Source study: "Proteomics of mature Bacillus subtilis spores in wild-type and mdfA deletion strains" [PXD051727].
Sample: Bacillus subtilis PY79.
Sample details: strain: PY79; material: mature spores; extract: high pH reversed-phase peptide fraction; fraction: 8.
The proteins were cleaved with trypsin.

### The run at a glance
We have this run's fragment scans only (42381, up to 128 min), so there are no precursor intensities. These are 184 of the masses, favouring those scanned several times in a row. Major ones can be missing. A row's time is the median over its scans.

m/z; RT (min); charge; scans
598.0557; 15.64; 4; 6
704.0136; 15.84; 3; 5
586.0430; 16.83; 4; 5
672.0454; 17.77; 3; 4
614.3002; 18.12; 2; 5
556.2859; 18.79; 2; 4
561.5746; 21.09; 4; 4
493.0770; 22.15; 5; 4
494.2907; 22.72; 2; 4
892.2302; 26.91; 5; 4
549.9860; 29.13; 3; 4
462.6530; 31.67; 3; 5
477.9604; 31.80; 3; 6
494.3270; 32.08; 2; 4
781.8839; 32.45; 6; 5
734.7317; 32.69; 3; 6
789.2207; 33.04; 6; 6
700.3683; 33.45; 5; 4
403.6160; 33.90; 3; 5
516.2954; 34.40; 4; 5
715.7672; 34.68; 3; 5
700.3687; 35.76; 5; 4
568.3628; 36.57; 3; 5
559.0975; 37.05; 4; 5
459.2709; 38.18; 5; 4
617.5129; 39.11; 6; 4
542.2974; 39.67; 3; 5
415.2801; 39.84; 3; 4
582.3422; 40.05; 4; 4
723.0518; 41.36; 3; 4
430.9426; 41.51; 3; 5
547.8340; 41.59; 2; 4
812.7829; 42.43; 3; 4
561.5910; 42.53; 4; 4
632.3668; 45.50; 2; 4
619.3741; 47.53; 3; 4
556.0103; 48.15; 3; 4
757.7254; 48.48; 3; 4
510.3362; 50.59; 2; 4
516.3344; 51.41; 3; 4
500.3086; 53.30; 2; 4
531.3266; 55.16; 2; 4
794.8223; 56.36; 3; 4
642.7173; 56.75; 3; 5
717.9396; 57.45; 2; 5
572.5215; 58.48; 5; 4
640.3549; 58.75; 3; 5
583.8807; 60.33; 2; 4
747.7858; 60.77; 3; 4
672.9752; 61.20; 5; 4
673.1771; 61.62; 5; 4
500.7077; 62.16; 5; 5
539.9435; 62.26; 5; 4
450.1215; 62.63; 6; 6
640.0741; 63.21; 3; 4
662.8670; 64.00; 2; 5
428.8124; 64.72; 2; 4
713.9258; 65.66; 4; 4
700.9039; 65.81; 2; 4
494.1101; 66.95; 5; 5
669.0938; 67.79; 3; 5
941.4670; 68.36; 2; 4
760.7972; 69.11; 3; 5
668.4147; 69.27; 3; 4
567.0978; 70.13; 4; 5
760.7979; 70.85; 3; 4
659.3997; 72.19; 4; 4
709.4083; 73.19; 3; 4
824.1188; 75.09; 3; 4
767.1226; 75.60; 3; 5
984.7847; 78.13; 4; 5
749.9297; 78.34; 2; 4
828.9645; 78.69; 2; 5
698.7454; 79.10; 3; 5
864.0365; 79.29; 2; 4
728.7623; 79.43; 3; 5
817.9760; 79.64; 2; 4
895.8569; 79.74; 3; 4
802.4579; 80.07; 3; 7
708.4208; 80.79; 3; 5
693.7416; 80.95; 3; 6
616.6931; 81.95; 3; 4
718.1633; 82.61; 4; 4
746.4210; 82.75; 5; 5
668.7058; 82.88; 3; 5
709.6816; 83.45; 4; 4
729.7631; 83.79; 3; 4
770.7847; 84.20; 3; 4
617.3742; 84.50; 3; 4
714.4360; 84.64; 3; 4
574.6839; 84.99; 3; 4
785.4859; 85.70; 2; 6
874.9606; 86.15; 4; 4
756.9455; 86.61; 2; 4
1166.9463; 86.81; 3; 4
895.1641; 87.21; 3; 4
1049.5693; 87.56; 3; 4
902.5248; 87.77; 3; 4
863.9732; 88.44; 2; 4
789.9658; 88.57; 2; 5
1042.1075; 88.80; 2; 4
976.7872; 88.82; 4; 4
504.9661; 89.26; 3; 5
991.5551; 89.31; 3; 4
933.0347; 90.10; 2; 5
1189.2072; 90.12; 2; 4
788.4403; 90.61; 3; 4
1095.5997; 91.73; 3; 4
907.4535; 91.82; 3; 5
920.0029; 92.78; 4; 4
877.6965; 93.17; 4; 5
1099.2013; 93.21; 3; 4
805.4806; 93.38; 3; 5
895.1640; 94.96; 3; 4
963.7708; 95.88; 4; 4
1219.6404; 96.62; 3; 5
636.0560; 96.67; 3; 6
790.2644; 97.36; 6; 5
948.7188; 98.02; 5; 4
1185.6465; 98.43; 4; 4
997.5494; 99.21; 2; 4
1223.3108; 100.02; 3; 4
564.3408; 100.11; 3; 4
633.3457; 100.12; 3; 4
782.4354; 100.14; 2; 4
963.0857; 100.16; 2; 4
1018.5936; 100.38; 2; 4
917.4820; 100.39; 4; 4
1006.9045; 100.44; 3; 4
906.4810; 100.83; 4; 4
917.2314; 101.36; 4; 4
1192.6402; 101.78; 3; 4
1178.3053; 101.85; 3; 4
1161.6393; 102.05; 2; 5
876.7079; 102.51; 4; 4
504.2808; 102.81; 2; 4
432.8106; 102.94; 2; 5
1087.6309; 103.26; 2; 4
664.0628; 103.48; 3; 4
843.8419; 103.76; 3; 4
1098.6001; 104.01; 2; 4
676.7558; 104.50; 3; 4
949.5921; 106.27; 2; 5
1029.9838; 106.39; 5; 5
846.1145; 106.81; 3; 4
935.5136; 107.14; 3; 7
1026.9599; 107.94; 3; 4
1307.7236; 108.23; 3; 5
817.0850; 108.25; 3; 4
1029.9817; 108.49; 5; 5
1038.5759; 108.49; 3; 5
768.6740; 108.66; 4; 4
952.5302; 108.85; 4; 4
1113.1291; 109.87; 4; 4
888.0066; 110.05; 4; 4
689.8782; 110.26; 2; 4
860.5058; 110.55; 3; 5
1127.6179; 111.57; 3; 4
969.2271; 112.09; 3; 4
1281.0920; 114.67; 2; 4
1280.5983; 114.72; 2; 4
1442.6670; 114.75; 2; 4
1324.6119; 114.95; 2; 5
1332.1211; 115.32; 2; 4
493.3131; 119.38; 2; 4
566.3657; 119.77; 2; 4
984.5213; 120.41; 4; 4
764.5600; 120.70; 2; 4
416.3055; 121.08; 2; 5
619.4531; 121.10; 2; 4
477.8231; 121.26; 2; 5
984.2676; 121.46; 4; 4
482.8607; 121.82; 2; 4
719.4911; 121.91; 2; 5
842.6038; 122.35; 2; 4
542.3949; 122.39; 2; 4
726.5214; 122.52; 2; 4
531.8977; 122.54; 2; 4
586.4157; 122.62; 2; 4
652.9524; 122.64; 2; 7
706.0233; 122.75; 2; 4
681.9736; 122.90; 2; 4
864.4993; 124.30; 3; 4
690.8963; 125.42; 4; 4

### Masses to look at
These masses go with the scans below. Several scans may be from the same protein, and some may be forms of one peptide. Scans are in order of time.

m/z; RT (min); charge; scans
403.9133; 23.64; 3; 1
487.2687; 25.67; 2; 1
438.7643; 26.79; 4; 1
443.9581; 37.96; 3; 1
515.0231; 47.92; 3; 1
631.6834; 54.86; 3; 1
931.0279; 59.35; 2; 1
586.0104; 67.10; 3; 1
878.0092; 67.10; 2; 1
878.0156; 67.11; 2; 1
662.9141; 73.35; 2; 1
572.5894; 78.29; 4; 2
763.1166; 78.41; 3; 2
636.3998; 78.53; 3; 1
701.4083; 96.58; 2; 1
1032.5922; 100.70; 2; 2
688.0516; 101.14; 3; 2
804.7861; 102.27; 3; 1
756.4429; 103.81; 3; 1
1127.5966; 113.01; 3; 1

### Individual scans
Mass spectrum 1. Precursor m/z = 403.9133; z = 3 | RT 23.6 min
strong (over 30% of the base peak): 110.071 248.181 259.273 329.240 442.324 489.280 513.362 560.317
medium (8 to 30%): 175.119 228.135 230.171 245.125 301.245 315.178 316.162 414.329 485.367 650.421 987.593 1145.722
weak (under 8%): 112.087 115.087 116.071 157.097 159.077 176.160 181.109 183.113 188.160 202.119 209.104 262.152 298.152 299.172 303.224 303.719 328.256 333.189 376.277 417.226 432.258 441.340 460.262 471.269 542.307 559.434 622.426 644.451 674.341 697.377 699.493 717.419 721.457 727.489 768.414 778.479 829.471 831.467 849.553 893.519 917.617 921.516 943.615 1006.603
Leading candidate: [+229.1629]-VIAHAGVASR
Confidence: 99%
Fragment annotation: 110.07: H immonium, 112.09: R-NH3 immonium, 157.10: int(GV), 159.08: int(AS), 175.12: y1, 181.11: int(AH-CO), 209.10: int(AH), 228.14: int(AGV), 230.17: cleaved tag, 245.13: y2-NH3, 262.15: y2, 299.17: int(AGVA), 301.25: a1, 315.18: y3-H2O, 316.16: y3-NH3, 329.24: b1, 333.19: y3, 414.33: a2, 432.26: y4, 442.32: b2, 471.27: y5-H2O, 485.37: a3, 489.28: y5, 513.36: b3, 542.31: y6-H2O, 560.32: y6, 622.43: a4, 650.42: b4, 697.38: y7, 721.46: b5, 768.41: y8, 778.48: b6

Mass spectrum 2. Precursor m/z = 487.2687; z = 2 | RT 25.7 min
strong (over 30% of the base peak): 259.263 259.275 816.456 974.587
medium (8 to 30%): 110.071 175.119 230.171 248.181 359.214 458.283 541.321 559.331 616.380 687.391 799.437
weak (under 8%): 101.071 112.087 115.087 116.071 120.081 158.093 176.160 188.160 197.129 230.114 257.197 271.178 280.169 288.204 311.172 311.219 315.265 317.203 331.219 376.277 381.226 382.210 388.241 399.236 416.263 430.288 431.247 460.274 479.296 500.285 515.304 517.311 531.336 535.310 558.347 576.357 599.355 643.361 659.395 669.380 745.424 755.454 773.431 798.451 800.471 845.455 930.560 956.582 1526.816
Leading candidate: [+42.0106]-MDIRQLR
Confidence: 50%
Other candidates: something else (50%)
Fragment annotation: 101.07: Q immonium, 112.09: R-NH3 immonium, 158.09: y1-NH3, 175.12: y1, 271.18: y2-NH3, 288.20: y2, 399.24: y3-NH3, 416.26: y3, 800.47: y6

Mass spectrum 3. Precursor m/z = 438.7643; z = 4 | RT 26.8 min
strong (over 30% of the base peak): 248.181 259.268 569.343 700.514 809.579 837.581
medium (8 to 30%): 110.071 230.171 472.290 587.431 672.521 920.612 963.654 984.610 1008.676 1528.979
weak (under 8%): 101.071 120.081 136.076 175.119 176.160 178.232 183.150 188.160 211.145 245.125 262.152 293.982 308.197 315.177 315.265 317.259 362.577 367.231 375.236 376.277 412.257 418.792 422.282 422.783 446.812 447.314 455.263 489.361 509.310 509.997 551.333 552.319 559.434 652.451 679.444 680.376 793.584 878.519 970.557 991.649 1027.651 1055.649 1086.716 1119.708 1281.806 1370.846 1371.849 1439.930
Leading candidate: [+229.1629]-K[+229.1629]LHM[+15.9949]AQPPLSR
Confidence: 99%
Fragment annotation: 101.07: Q immonium, 110.07: H immonium, 175.12: y1, 183.15: int(PL-CO), 211.15: int(PL), 230.17: cleaved tag, 245.13: y2-NH3, 262.15: y2, 308.20: int(PPL), 375.24: y3, 455.26: y4-NH3, 472.29: y4, 551.33: y5-H2O, 552.32: y5-NH3, 559.43: a1, 569.34: y5, 587.43: b1, 672.52: a2, 680.38: y6-NH3, 700.51: b2, 809.58: a3, 837.58: b3, 920.61: b4-CH4SO, 984.61: b4, 991.65: b5-CH4SO, 1027.65: a5, 1055.65: b5, 1119.71: b6-CH4SO

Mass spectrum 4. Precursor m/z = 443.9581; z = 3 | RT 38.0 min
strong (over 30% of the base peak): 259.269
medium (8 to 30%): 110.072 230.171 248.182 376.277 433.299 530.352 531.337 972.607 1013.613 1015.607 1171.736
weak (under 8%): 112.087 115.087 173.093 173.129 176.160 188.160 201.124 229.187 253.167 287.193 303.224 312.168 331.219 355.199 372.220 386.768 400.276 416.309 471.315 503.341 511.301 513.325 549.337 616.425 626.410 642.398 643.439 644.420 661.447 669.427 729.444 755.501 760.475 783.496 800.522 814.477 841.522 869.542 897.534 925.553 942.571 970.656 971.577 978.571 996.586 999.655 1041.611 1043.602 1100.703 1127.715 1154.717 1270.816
Leading candidate: [+229.1629]-TLSIRPGK[+229.1629]
Confidence: 99%
Fragment annotation: 112.09: R-NH3 immonium, 230.17: cleaved tag, 303.22: a1, 331.22: b1, 376.28: y1, 400.28: y5^2+, 416.31: a2, 433.30: y2, 503.34: a3, 513.33: b3-H2O, 530.35: y3, 531.34: b3, 616.43: a4, 626.41: b4-H2O, 644.42: b4, 669.43: y4-NH3, 783.50: b5-NH3, 800.52: b5, 869.54: y6-NH3, 999.66: y7

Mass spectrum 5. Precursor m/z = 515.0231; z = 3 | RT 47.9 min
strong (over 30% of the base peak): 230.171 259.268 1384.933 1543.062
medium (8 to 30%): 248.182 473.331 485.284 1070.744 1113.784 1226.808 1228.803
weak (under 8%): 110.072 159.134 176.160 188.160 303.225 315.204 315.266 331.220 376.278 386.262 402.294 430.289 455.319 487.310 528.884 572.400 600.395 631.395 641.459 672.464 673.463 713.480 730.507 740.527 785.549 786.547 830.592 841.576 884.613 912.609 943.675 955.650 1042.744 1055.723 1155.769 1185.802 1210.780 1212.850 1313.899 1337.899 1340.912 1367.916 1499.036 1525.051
Leading candidate: [+229.1629]-TVGIIK[+229.1629]PK[+229.1629]
Confidence: 99%
Fragment annotation: 230.17: cleaved tag, 303.23: a1, 331.22: b1, 376.28: y1, 402.29: a2, 430.29: b2, 455.32: y2-H2O, 473.33: y2, 487.31: b3, 528.88: y5^2+, 572.40: a4, 600.40: b4, 713.48: b5, 830.59: y3, 943.68: y4, 1042.74: a6, 1070.74: b6, 1113.78: y6, 1212.85: y7, 1543.06: precursor

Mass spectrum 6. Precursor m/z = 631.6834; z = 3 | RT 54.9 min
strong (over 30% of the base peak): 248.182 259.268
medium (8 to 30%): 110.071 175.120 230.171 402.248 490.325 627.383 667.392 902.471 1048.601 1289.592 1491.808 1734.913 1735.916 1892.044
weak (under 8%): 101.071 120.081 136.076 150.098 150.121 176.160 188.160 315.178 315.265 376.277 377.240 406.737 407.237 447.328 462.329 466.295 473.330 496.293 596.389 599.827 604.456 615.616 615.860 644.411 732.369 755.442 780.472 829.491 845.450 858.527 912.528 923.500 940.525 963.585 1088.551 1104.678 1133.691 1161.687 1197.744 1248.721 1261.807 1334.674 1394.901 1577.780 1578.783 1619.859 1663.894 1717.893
Leading candidate: [+229.1629]-K[+229.1629]W[+31.9898]WGISAGDQVR
Confidence: 85%
Other candidates: something else (15%)
Fragment annotation: 101.07: Q immonium, 175.12: y1, 230.17: cleaved tag, 402.25: y3, 496.29: b3^2+, 615.86: b6-H2O^2+, 732.37: y7, 845.45: y8, 902.47: y9, 963.59: a3, 1048.60: b4, 1088.55: y10, 1133.69: a5, 1161.69: b5, 1248.72: b6, 1289.59: y11-NH3, 1491.81: b9, 1619.86: b10

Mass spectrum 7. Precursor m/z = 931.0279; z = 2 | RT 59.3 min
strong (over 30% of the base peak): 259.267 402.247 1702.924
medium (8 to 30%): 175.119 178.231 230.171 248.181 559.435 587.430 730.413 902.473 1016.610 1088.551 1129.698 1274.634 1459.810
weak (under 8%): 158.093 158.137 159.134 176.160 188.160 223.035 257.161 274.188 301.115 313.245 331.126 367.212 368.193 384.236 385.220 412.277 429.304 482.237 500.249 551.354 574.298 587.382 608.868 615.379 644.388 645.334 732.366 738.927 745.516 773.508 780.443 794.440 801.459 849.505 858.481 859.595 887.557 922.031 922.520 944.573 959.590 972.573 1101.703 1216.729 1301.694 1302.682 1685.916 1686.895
Relative to scan 6, the neutral mass is about 31.99 Da lighter. Recurring here: that scan's y1, y3, y7, y9 and y10. Moved by the same mass: scan 6's b4 to 1016.61, b5 to 1129.70, b6 to 1216.73, b9 to 1459.81.
Leading candidate: [+229.1629]-K[+229.1629]WWGISAGDQVR
Confidence: 99%
Fragment annotation: 158.09: y1-NH3, 175.12: y1, 230.17: cleaved tag, 257.16: y2-NH3, 274.19: y2, 301.12: int(GDQ), 331.13: int(SAGD), 384.24: y3-H2O, 385.22: y3-NH3, 402.25: y3, 500.25: y4-NH3, 559.44: a1, 574.30: y5, 587.43: b1, 608.87: b6^2+, 644.39: b7^2+, 645.33: y6, 730.41: b9^2+, 732.37: y7, 745.52: a2, 773.51: b2, 794.44: b10^2+, 902.47: y9, 922.03: precursor-H2O^2+, 922.52: precursor-NH3^2+, 959.59: b3, 1016.61: b4, 1088.55: y10, 1101.70: a5, 1129.70: b5, 1216.73: b6, 1274.63: y11, 1459.81: b9

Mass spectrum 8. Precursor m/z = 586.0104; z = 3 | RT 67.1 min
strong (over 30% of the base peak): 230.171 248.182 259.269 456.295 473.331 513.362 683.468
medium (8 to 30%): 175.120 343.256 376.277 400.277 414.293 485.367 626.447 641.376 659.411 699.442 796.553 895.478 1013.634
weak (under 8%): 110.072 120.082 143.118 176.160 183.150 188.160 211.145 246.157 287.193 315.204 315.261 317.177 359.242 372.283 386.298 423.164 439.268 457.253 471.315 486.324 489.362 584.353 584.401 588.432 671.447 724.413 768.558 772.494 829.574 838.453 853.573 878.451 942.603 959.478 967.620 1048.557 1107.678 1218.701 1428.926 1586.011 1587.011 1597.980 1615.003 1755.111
Leading candidate: [+229.1629]-IAVIGLGNM[+15.9949]GQPIAR isolated at M+1
Confidence: 99%
Fragment annotation: 175.12: y1, 183.15: int(PI-CO), 211.15: int(PI), 230.17: cleaved tag, 246.16: y2, 315.26: a1, 343.26: b1, 359.24: y3, 386.30: a2, 414.29: b2, 439.27: y4-NH3, 456.30: y4, 485.37: a3, 513.36: b3, 584.35: y5, 626.45: b4, 641.38: y6, 683.47: b5, 724.41: y7-CH4SO, 768.56: a6, 796.55: b6, 838.45: y8-CH4SO, 853.57: b7, 895.48: y9-CH4SO, 959.48: y9, 967.62: b8, 1107.68: b10-CH4SO

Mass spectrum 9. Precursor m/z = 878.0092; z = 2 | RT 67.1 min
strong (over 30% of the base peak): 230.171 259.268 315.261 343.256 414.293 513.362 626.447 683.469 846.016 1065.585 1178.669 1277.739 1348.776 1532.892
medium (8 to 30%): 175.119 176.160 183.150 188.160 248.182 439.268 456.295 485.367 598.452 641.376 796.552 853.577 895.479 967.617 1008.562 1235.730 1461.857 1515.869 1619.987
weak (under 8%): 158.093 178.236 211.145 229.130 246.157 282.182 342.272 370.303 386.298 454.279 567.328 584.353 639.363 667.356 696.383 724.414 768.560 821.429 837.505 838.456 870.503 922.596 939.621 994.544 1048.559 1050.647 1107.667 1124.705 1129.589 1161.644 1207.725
Leading candidate: [+229.1629]-IAVIGLGNM[+15.9949]GQPIAR
Confidence: 99%
Fragment annotation: 158.09: y1-NH3, 175.12: y1, 229.13: y2-NH3, 230.17: cleaved tag, 246.16: y2, 282.18: int(PIA), 315.26: a1, 343.26: b1, 386.30: a2, 414.29: b2, 439.27: y4-NH3, 456.30: y4, 485.37: a3, 513.36: b3, 567.33: y5-NH3, 584.35: y5, 598.45: a4, 626.45: b4, 641.38: y6, 683.47: b5, 724.41: y7-CH4SO, 768.56: a6, 796.55: b6, 838.46: y8-CH4SO, 846.02: precursor-CH4SO^2+, 853.58: b7, 895.48: y9-CH4SO, 939.62: a8, 967.62: b8, 1008.56: y10-CH4SO, 1065.59: y11-CH4SO, 1129.59: y11, 1178.67: y12-CH4SO, 1235.73: b11-CH4SO, 1277.74: y13-CH4SO, 1348.78: y14-CH4SO

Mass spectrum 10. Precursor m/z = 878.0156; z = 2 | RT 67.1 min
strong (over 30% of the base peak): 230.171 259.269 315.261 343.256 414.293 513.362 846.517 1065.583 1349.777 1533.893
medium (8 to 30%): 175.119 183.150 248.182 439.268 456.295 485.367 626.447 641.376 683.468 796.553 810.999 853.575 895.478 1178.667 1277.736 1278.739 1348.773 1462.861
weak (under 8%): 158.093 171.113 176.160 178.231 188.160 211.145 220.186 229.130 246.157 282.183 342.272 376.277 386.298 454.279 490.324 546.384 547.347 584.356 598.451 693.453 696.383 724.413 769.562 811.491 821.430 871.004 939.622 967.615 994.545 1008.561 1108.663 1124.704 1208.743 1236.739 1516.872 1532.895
Same precursor as scan 9 and at about the same time. The peaks in common include that scan's b6, b7, b8, y1, y2, y4, y5 and y6.
Leading candidate: [+229.1629]-IAVIGLGNM[+15.9949]GQPIAR
Confidence: 90%
Fragment annotation: 158.09: y1-NH3, 175.12: y1, 229.13: y2-NH3, 230.17: cleaved tag, 246.16: y2, 282.18: int(PIA), 315.26: a1, 343.26: b1, 386.30: a2, 414.29: b2, 439.27: y4-NH3, 456.30: y4, 485.37: a3, 513.36: b3, 584.36: y5, 598.45: a4, 626.45: b4, 641.38: y6, 683.47: b5, 724.41: y7-CH4SO, 796.55: b6, 853.58: b7, 895.48: y9-CH4SO, 939.62: a8, 967.62: b8, 1008.56: y10-CH4SO, 1065.58: y11-CH4SO, 1178.67: y12-CH4SO, 1277.74: y13-CH4SO, 1278.74: y13-CH4SO iso1, 1348.77: y14-CH4SO

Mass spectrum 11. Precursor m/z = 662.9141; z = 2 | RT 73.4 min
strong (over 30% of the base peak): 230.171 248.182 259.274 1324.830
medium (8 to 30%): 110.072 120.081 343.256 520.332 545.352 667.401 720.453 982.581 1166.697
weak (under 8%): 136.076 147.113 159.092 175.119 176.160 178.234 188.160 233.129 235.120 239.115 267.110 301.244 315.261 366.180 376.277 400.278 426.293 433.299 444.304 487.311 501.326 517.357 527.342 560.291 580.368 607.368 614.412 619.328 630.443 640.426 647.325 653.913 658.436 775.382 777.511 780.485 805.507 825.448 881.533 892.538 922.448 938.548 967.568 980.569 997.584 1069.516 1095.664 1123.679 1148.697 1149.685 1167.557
Leading candidate: [+229.1629]-LTTLFSGK[+229.1629]
Confidence: 99%
Fragment annotation: 120.08: F immonium, 230.17: cleaved tag, 315.26: a1, 343.26: b1, 376.28: y1, 426.29: b2-H2O, 433.30: y2, 444.30: b2, 517.36: a3, 520.33: y3, 527.34: b3-H2O, 545.35: b3, 630.44: a4, 640.43: b4-H2O, 653.91: precursor-H2O^2+, 658.44: b4, 667.40: y4, 777.51: a5, 780.49: y5, 805.51: b5, 881.53: y6, 892.54: b6, 982.58: y7, 1324.83: precursor

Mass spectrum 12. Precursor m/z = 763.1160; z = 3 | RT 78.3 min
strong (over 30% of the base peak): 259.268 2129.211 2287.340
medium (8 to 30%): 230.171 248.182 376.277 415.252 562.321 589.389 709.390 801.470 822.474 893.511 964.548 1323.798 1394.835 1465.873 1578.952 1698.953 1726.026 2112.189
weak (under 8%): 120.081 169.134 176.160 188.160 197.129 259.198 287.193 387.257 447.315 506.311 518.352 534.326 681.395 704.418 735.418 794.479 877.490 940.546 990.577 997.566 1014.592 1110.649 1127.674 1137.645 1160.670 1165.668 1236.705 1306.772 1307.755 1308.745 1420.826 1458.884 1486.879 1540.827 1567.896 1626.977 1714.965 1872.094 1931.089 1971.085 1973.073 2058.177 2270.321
Leading candidate: [+229.1629]-GQFFLAAPVLGRPDAAAK[+229.1629]
Confidence: 99%
Fragment annotation: 120.08: F immonium, 169.13: int(PV-CO), 197.13: int(PV), 230.17: cleaved tag, 259.20: a1, 287.19: b1, 376.28: y1, 387.26: a2, 415.25: b2, 447.32: y2, 518.35: y3, 534.33: a3, 562.32: b3, 589.39: y4, 681.40: a4, 704.42: y5, 709.39: b4, 794.48: a5, 801.47: y6, 822.47: b5, 893.51: b6, 940.55: y7-NH3, 964.55: b7, 997.57: y8-NH3, 1014.59: y8, 1110.65: y9-NH3, 1127.67: y9, 1160.67: b9, 1306.77: y11-NH3, 1323.80: y11, 1394.84: y12, 1458.88: a12, 1465.87: y13, 1486.88: b12, 1578.95: y14, 1698.95: b14, 1726.03: y15, 2287.34: precursor

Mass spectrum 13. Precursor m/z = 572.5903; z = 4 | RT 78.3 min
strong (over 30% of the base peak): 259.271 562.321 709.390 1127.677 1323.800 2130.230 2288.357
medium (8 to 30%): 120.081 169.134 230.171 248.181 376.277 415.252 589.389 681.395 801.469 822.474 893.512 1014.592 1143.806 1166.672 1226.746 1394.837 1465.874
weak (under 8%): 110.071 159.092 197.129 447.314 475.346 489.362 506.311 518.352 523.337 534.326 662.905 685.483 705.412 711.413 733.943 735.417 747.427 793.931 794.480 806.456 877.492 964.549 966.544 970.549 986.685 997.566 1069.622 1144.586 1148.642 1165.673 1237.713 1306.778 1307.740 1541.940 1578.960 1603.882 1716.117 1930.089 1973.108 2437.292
Same neutral mass as scan 12, at another charge and at about the same time. The peaks in common include scan 12's y4, y6, y8, y9, y11, y12, y13 and y14.
Leading candidate: [+229.1629]-GQFFLAAPVLGRPDAAAK[+229.1629]
Confidence: 99%
Fragment annotation: 120.08: F immonium, 169.13: int(PV-CO), 197.13: int(PV), 230.17: cleaved tag, 376.28: y1, 415.25: b2, 447.31: y2, 518.35: y3, 523.34: int(PVLGR), 534.33: a3, 562.32: b3, 589.39: y4, 681.40: a4, 709.39: b4, 794.48: a5, 801.47: y6, 822.47: b5, 893.51: b6, 964.55: b7, 997.57: y8-NH3, 1014.59: y8, 1127.68: y9, 1226.75: y10, 1306.78: y11-NH3, 1323.80: y11, 1394.84: y12, 1465.87: y13, 1578.96: y14

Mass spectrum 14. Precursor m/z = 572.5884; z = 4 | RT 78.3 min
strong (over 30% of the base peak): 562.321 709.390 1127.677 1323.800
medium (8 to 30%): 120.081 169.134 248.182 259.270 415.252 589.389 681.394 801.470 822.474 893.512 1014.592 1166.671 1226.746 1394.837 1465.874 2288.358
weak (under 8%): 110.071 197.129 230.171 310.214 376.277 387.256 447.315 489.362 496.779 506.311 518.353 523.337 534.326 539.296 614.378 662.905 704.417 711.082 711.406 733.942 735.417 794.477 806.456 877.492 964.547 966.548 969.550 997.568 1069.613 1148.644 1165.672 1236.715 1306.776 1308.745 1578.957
The same neutral mass as scan 12, at another charge and at about the same time. The peaks in common include that scan's y5, y6, y8, y9, y11, y12, y13 and y14.
Leading candidate: [+229.1629]-GQFFLAAPVLGRPDAAAK[+229.1629]
Confidence: 99%
Fragment annotation: 120.08: F immonium, 169.13: int(PV-CO), 197.13: int(PV), 230.17: cleaved tag, 310.21: int(PVL), 376.28: y1, 387.26: a2, 415.25: b2, 447.32: y2, 518.35: y3, 523.34: int(PVLGR), 534.33: a3, 562.32: b3, 589.39: y4, 681.39: a4, 704.42: y5, 709.39: b4, 794.48: a5, 801.47: y6, 822.47: b5, 893.51: b6, 964.55: b7, 997.57: y8-NH3, 1014.59: y8, 1127.68: y9, 1226.75: y10, 1306.78: y11-NH3, 1323.80: y11, 1394.84: y12, 1465.87: y13, 1578.96: y14

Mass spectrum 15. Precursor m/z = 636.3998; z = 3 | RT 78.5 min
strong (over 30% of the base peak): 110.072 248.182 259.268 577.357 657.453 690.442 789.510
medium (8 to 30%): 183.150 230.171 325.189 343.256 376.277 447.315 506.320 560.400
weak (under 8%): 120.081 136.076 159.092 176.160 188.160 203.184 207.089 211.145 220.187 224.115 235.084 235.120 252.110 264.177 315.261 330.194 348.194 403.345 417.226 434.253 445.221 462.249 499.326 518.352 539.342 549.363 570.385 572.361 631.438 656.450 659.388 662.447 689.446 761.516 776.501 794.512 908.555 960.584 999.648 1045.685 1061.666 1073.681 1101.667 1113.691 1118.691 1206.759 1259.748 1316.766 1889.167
Leading candidate: [+229.1629]-IYALVPLNHPLAK[+229.1629]
Confidence: 99%
Fragment annotation: 110.07: H immonium, 136.08: Y immonium, 183.15: int(PL-CO), 211.15: int(PL), 224.12: int(NH-CO), 230.17: cleaved tag, 235.12: int(HP), 252.11: int(NH), 315.26: a1, 325.19: int(PLN), 343.26: b1, 348.19: int(YAL), 376.28: y1, 447.32: y2, 462.25: int(PLNH), 506.32: b2, 549.36: a3, 560.40: y3, 577.36: b3, 657.45: y4, 662.45: a4, 690.44: b4, 761.52: a5, 789.51: b5, 794.51: y5, 908.56: y6, 999.65: b7, 1101.67: y8-NH3, 1113.69: b8, 1118.69: y8

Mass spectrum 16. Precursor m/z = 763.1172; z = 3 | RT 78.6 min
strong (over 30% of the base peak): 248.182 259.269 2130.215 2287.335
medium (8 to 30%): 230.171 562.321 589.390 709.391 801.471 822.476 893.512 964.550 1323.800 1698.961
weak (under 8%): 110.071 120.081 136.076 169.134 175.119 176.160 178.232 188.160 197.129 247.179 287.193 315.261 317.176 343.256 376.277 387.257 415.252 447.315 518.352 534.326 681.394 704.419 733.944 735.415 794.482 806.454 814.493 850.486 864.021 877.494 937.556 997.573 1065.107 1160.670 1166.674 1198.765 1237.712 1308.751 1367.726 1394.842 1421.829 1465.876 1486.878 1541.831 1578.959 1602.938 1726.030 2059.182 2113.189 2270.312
Same neutral mass as scan 13, at another charge and at about the same time. Shared peaks include that scan's y2, y3, y4, y6, y11, y12, y13 and y14.
Leading candidate: [+229.1629]-GQFFLAAPVLGRPDAAAK[+229.1629]
Confidence: 99%
Fragment annotation: 120.08: F immonium, 230.17: cleaved tag, 287.19: b1, 376.28: y1, 387.26: a2, 415.25: b2, 447.32: y2, 518.35: y3, 534.33: a3, 562.32: b3, 589.39: y4, 681.39: a4, 704.42: y5, 709.39: b4, 794.48: a5, 801.47: y6, 822.48: b5, 893.51: b6, 964.55: b7, 997.57: y8-NH3, 1160.67: b9, 1323.80: y11, 1394.84: y12, 1465.88: y13, 1486.88: b12, 1578.96: y14, 1698.96: b14, 1726.03: y15, 2287.34: precursor

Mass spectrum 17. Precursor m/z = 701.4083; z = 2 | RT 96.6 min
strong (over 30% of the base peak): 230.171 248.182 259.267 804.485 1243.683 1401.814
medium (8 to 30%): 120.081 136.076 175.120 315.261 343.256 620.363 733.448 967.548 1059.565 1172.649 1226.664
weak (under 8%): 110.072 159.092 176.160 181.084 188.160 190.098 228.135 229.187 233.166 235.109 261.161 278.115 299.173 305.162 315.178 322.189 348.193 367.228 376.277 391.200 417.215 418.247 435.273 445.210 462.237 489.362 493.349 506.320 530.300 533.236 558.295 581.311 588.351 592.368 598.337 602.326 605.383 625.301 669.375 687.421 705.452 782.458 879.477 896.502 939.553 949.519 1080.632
Leading candidate: [+229.1629]-IYNIAYLFR
Confidence: 99%
Fragment annotation: 120.08: F immonium, 136.08: Y immonium, 175.12: y1, 230.17: cleaved tag, 299.17: int(NIA), 305.16: y2-NH3, 315.26: a1, 322.19: y2, 343.26: b1, 348.19: int(IAY), 391.20: int(YNI), 418.25: y3-NH3, 435.27: y3, 462.24: int(YNIA), 506.32: b2, 581.31: y4-NH3, 592.37: a3, 598.34: y4, 620.36: b3, 669.38: y5, 705.45: a4, 733.45: b4, 782.46: y6, 804.49: b5, 879.48: y7-NH3, 896.50: y7, 939.55: a6, 967.55: b6, 1059.57: y8, 1080.63: b7, 1401.81: precursor

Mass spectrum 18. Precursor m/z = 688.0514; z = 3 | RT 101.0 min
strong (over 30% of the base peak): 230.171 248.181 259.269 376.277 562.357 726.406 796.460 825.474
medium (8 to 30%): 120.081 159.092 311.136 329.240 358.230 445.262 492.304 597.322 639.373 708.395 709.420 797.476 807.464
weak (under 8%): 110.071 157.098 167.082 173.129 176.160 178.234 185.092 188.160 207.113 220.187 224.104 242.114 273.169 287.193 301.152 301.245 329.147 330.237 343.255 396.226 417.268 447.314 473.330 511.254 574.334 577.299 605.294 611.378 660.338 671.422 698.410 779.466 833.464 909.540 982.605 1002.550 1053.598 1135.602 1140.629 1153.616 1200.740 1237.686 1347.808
Leading candidate: [+229.1629]-VYFSVPSGSLSFWK[+229.1629]
Confidence: 99%
Fragment annotation: 120.08: F immonium, 157.10: int(PS-CO), 159.09: W immonium, 167.08: int(PS-H2O), 185.09: int(PS), 224.10: int(PSG-H2O), 230.17: cleaved tag, 242.11: int(PSG), 273.17: y2-NH3^2+, 301.25: a1, 329.15: int(PSGS), 329.24: b1, 376.28: y1, 492.30: b2, 562.36: y2, 611.38: a3, 639.37: b3, 698.41: a4, 708.40: b4-H2O, 709.42: y3, 726.41: b4, 796.46: y4, 797.48: a5, 807.46: b5-H2O, 825.47: b5, 909.54: y5, 1053.60: y7, 1135.60: b9-H2O, 1140.63: y8, 1153.62: b9, 1237.69: y9

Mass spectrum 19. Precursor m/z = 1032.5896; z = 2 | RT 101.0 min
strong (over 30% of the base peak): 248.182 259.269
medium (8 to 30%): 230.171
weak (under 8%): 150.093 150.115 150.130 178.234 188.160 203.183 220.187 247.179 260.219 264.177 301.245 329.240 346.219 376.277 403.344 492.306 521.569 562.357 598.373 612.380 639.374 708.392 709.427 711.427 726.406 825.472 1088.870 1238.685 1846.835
Leading candidate: [+229.1629]-VYFSVPSGSLSFWK[+229.1629] isolated at M+2
Confidence: 90%
Fragment annotation: 230.17: cleaved tag, 301.25: a1, 329.24: b1, 376.28: y1, 492.31: b2, 562.36: y2, 639.37: b3, 708.39: b4-H2O, 709.43: y3, 726.41: b4, 825.47: b5

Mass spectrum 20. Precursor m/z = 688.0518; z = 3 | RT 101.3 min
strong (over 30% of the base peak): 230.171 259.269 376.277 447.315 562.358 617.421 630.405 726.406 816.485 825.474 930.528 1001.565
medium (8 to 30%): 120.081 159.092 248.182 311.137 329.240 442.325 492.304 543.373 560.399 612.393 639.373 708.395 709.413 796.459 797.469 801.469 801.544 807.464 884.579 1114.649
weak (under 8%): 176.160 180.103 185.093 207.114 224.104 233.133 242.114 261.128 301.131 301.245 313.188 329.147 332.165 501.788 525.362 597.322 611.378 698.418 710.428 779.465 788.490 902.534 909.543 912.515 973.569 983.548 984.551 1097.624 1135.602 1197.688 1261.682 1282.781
Same precursor as scan 18 and at about the same time. Shared peaks include that scan's b2, b3, b4, b5, y1, y2, y4 and y5.
Leading candidate: [+229.1629]-VYFSVPSGSLSFWK[+229.1629]
Confidence: 99%
Fragment annotation: 120.08: F immonium, 159.09: W immonium, 224.10: int(PSG-H2O), 230.17: cleaved tag, 242.11: int(PSG), 301.25: a1, 329.15: int(PSGS), 329.24: b1, 376.28: y1, 492.30: b2, 562.36: y2, 611.38: a3, 639.37: b3, 708.40: b4-H2O, 726.41: b4, 796.46: y4, 807.46: b5-H2O, 825.47: b5, 909.54: y5, 1135.60: b9-H2O

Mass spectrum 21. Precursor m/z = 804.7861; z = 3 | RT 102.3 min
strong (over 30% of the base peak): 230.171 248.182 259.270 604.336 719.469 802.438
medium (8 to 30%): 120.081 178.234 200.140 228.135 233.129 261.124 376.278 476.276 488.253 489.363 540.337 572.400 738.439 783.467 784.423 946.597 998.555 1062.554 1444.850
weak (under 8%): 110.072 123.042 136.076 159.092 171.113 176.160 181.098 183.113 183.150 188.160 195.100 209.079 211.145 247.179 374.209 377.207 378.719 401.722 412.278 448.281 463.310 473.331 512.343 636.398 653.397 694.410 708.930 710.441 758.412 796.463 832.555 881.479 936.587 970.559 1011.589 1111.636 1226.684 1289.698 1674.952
Leading candidate: [+229.1629]-M[+15.9949]VQPTPYININIFM[+15.9949]LK[+229.1629]
Confidence: 99%
Fragment annotation: 120.08: F immonium, 136.08: Y immonium, 230.17: cleaved tag, 374.21: int(PYI), 376.28: y1, 377.21: b1, 412.28: b2-CH4SO, 448.28: a2, 476.28: b2, 488.25: int(PYIN), 489.36: y2, 540.34: b3-CH4SO, 572.40: y3-CH4SO, 604.34: b3, 636.40: y3, 719.47: y4-CH4SO, 738.44: b5-CH4SO, 783.47: y4, 784.42: b5-H2O, 802.44: b5, 832.56: y5-CH4SO, 881.48: b6-H2O, 946.60: y6-CH4SO, 998.56: b7-CH4SO, 1062.55: b7, 1111.64: b8-CH4SO

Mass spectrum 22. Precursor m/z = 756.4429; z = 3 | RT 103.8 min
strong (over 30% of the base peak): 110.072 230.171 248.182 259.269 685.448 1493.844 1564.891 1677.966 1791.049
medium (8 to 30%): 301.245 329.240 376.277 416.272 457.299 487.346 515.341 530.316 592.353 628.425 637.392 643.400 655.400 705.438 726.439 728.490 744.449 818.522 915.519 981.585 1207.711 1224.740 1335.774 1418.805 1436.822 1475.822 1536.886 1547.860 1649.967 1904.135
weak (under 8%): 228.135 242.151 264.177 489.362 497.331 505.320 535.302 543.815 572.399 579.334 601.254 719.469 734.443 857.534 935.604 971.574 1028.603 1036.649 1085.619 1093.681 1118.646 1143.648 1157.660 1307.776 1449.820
Leading candidate: [+229.1629]-VQPTPYININIFM[+15.9949]LK[+229.1629] isolated at M+2
Confidence: 80%
Other candidates: [+229.1629]-VQPTPYIN[+0.9840]INIFM[+15.9949]LK[+229.1629] isolated at M+1 (10%)
Deamidation and a 13C precursor both add about 1 Da.
Fragment annotation for the leading candidate: 230.17: cleaved tag, 301.25: a1, 329.24: b1, 376.28: y1, 457.30: b2, 489.36: y2, 572.40: y3-CH4SO, 637.39: b4-H2O, 655.40: b4, 719.47: y4-CH4SO, 734.44: b5-H2O, 915.52: b6, 1028.60: b7

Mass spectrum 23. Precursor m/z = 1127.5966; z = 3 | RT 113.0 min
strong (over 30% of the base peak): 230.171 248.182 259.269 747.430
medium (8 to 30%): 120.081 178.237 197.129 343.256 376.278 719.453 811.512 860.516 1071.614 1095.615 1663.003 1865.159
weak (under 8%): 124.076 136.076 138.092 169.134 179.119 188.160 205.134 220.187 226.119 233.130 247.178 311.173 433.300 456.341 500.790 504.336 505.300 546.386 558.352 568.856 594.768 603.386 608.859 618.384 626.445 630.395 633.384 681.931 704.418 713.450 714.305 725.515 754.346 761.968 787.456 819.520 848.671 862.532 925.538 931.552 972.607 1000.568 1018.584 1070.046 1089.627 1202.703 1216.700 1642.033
Leading candidate: [+229.1629]-QFLEIASALFGSPVYQNYGTIM[+15.9949]AEQK[+229.1629] isolated at M+1
Confidence: 85%
Other candidates: something else (15%)
Fragment annotation: 120.08: F immonium, 136.08: Y immonium, 230.17: cleaved tag, 376.28: y1, 504.34: y2, 505.30: b2, 618.38: b3, 633.38: y3, 704.42: y4, 747.43: b4, 787.46: y5-CH4SO, 860.52: b5, 931.55: b6, 1000.57: b7-H2O, 1018.58: b7, 1071.61: b8-H2O, 1089.63: b8, 1202.70: b9

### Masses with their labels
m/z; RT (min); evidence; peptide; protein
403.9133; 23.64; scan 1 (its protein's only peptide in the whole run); [+229.1629]-VIAHAGVASR; rluB (rests on one peptide)
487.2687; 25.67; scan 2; [+42.0106]-MDIRQLR (only a guess); bsdA, if the peptide is right
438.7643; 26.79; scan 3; [+229.1629]-K[+229.1629]LHM[+15.9949]AQPPLSR; bsdA
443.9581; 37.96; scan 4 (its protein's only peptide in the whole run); [+229.1629]-TLSIRPGK[+229.1629]; atpB (rests on one peptide)
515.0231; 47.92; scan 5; [+229.1629]-TVGIIK[+229.1629]PK[+229.1629]; gltC
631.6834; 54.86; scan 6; [+229.1629]-K[+229.1629]W[+31.9898]WGISAGDQVR; yhcX
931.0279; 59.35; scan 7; [+229.1629]-K[+229.1629]WWGISAGDQVR; yhcX
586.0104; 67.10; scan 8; [+229.1629]-IAVIGLGNM[+15.9949]GQPIAR isolated at M+1; yfjR
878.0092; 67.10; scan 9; [+229.1629]-IAVIGLGNM[+15.9949]GQPIAR; yfjR
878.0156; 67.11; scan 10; [+229.1629]-IAVIGLGNM[+15.9949]GQPIAR; yfjR
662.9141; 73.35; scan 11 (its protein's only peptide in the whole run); [+229.1629]-LTTLFSGK[+229.1629]; yrpB (rests on one peptide)
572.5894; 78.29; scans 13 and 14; [+229.1629]-GQFFLAAPVLGRPDAAAK[+229.1629]; yfjR
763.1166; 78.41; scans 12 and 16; [+229.1629]-GQFFLAAPVLGRPDAAAK[+229.1629]; yfjR
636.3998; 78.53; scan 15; [+229.1629]-IYALVPLNHPLAK[+229.1629]; gltC
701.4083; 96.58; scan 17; [+229.1629]-IYNIAYLFR; yhcX
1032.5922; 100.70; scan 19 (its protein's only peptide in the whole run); [+229.1629]-VYFSVPSGSLSFWK[+229.1629] isolated at M+2; mhqE (rests on one peptide)
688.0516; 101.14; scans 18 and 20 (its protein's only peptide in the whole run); [+229.1629]-VYFSVPSGSLSFWK[+229.1629]; mhqE (rests on one peptide)
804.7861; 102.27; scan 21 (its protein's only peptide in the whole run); [+229.1629]-M[+15.9949]VQPTPYININIFM[+15.9949]LK[+229.1629]; yozN (rests on one peptide)
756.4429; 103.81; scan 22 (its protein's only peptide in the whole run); [+229.1629]-VQPTPYININIFM[+15.9949]LK[+229.1629] isolated at M+2 (uncertain); yozN (rests on one peptide)
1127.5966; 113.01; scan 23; [+229.1629]-QFLEIASALFGSPVYQNYGTIM[+15.9949]AEQK[+229.1629] isolated at M+1; yfjR

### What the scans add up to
- Scans 5 and 15: 2 peptides of Transcriptional dual regulator GltC (gltC, P20668). These scans cover residues 166-178 and 267-274 of its 300 residues.
- Scans 6, 7 and 17: 2 peptides of Probable hydrolase YhcX (yhcX, P54608). These scans cover residues 327-335 and 354-365 of its 513 residues.
- Scans 8, 9, 10, 12, 13, 14, 16 and 23: 3 peptides of Uncharacterized oxidoreductase YfjR (yfjR, O34969). These scans cover residues 3-17, 112-129 and 201-226 of its 286 residues.
- Scans 21 and 22: 2 peptides of Uncharacterized protein YozN (yozN, O31846). These scans cover residues 1-16 of its 87 residues.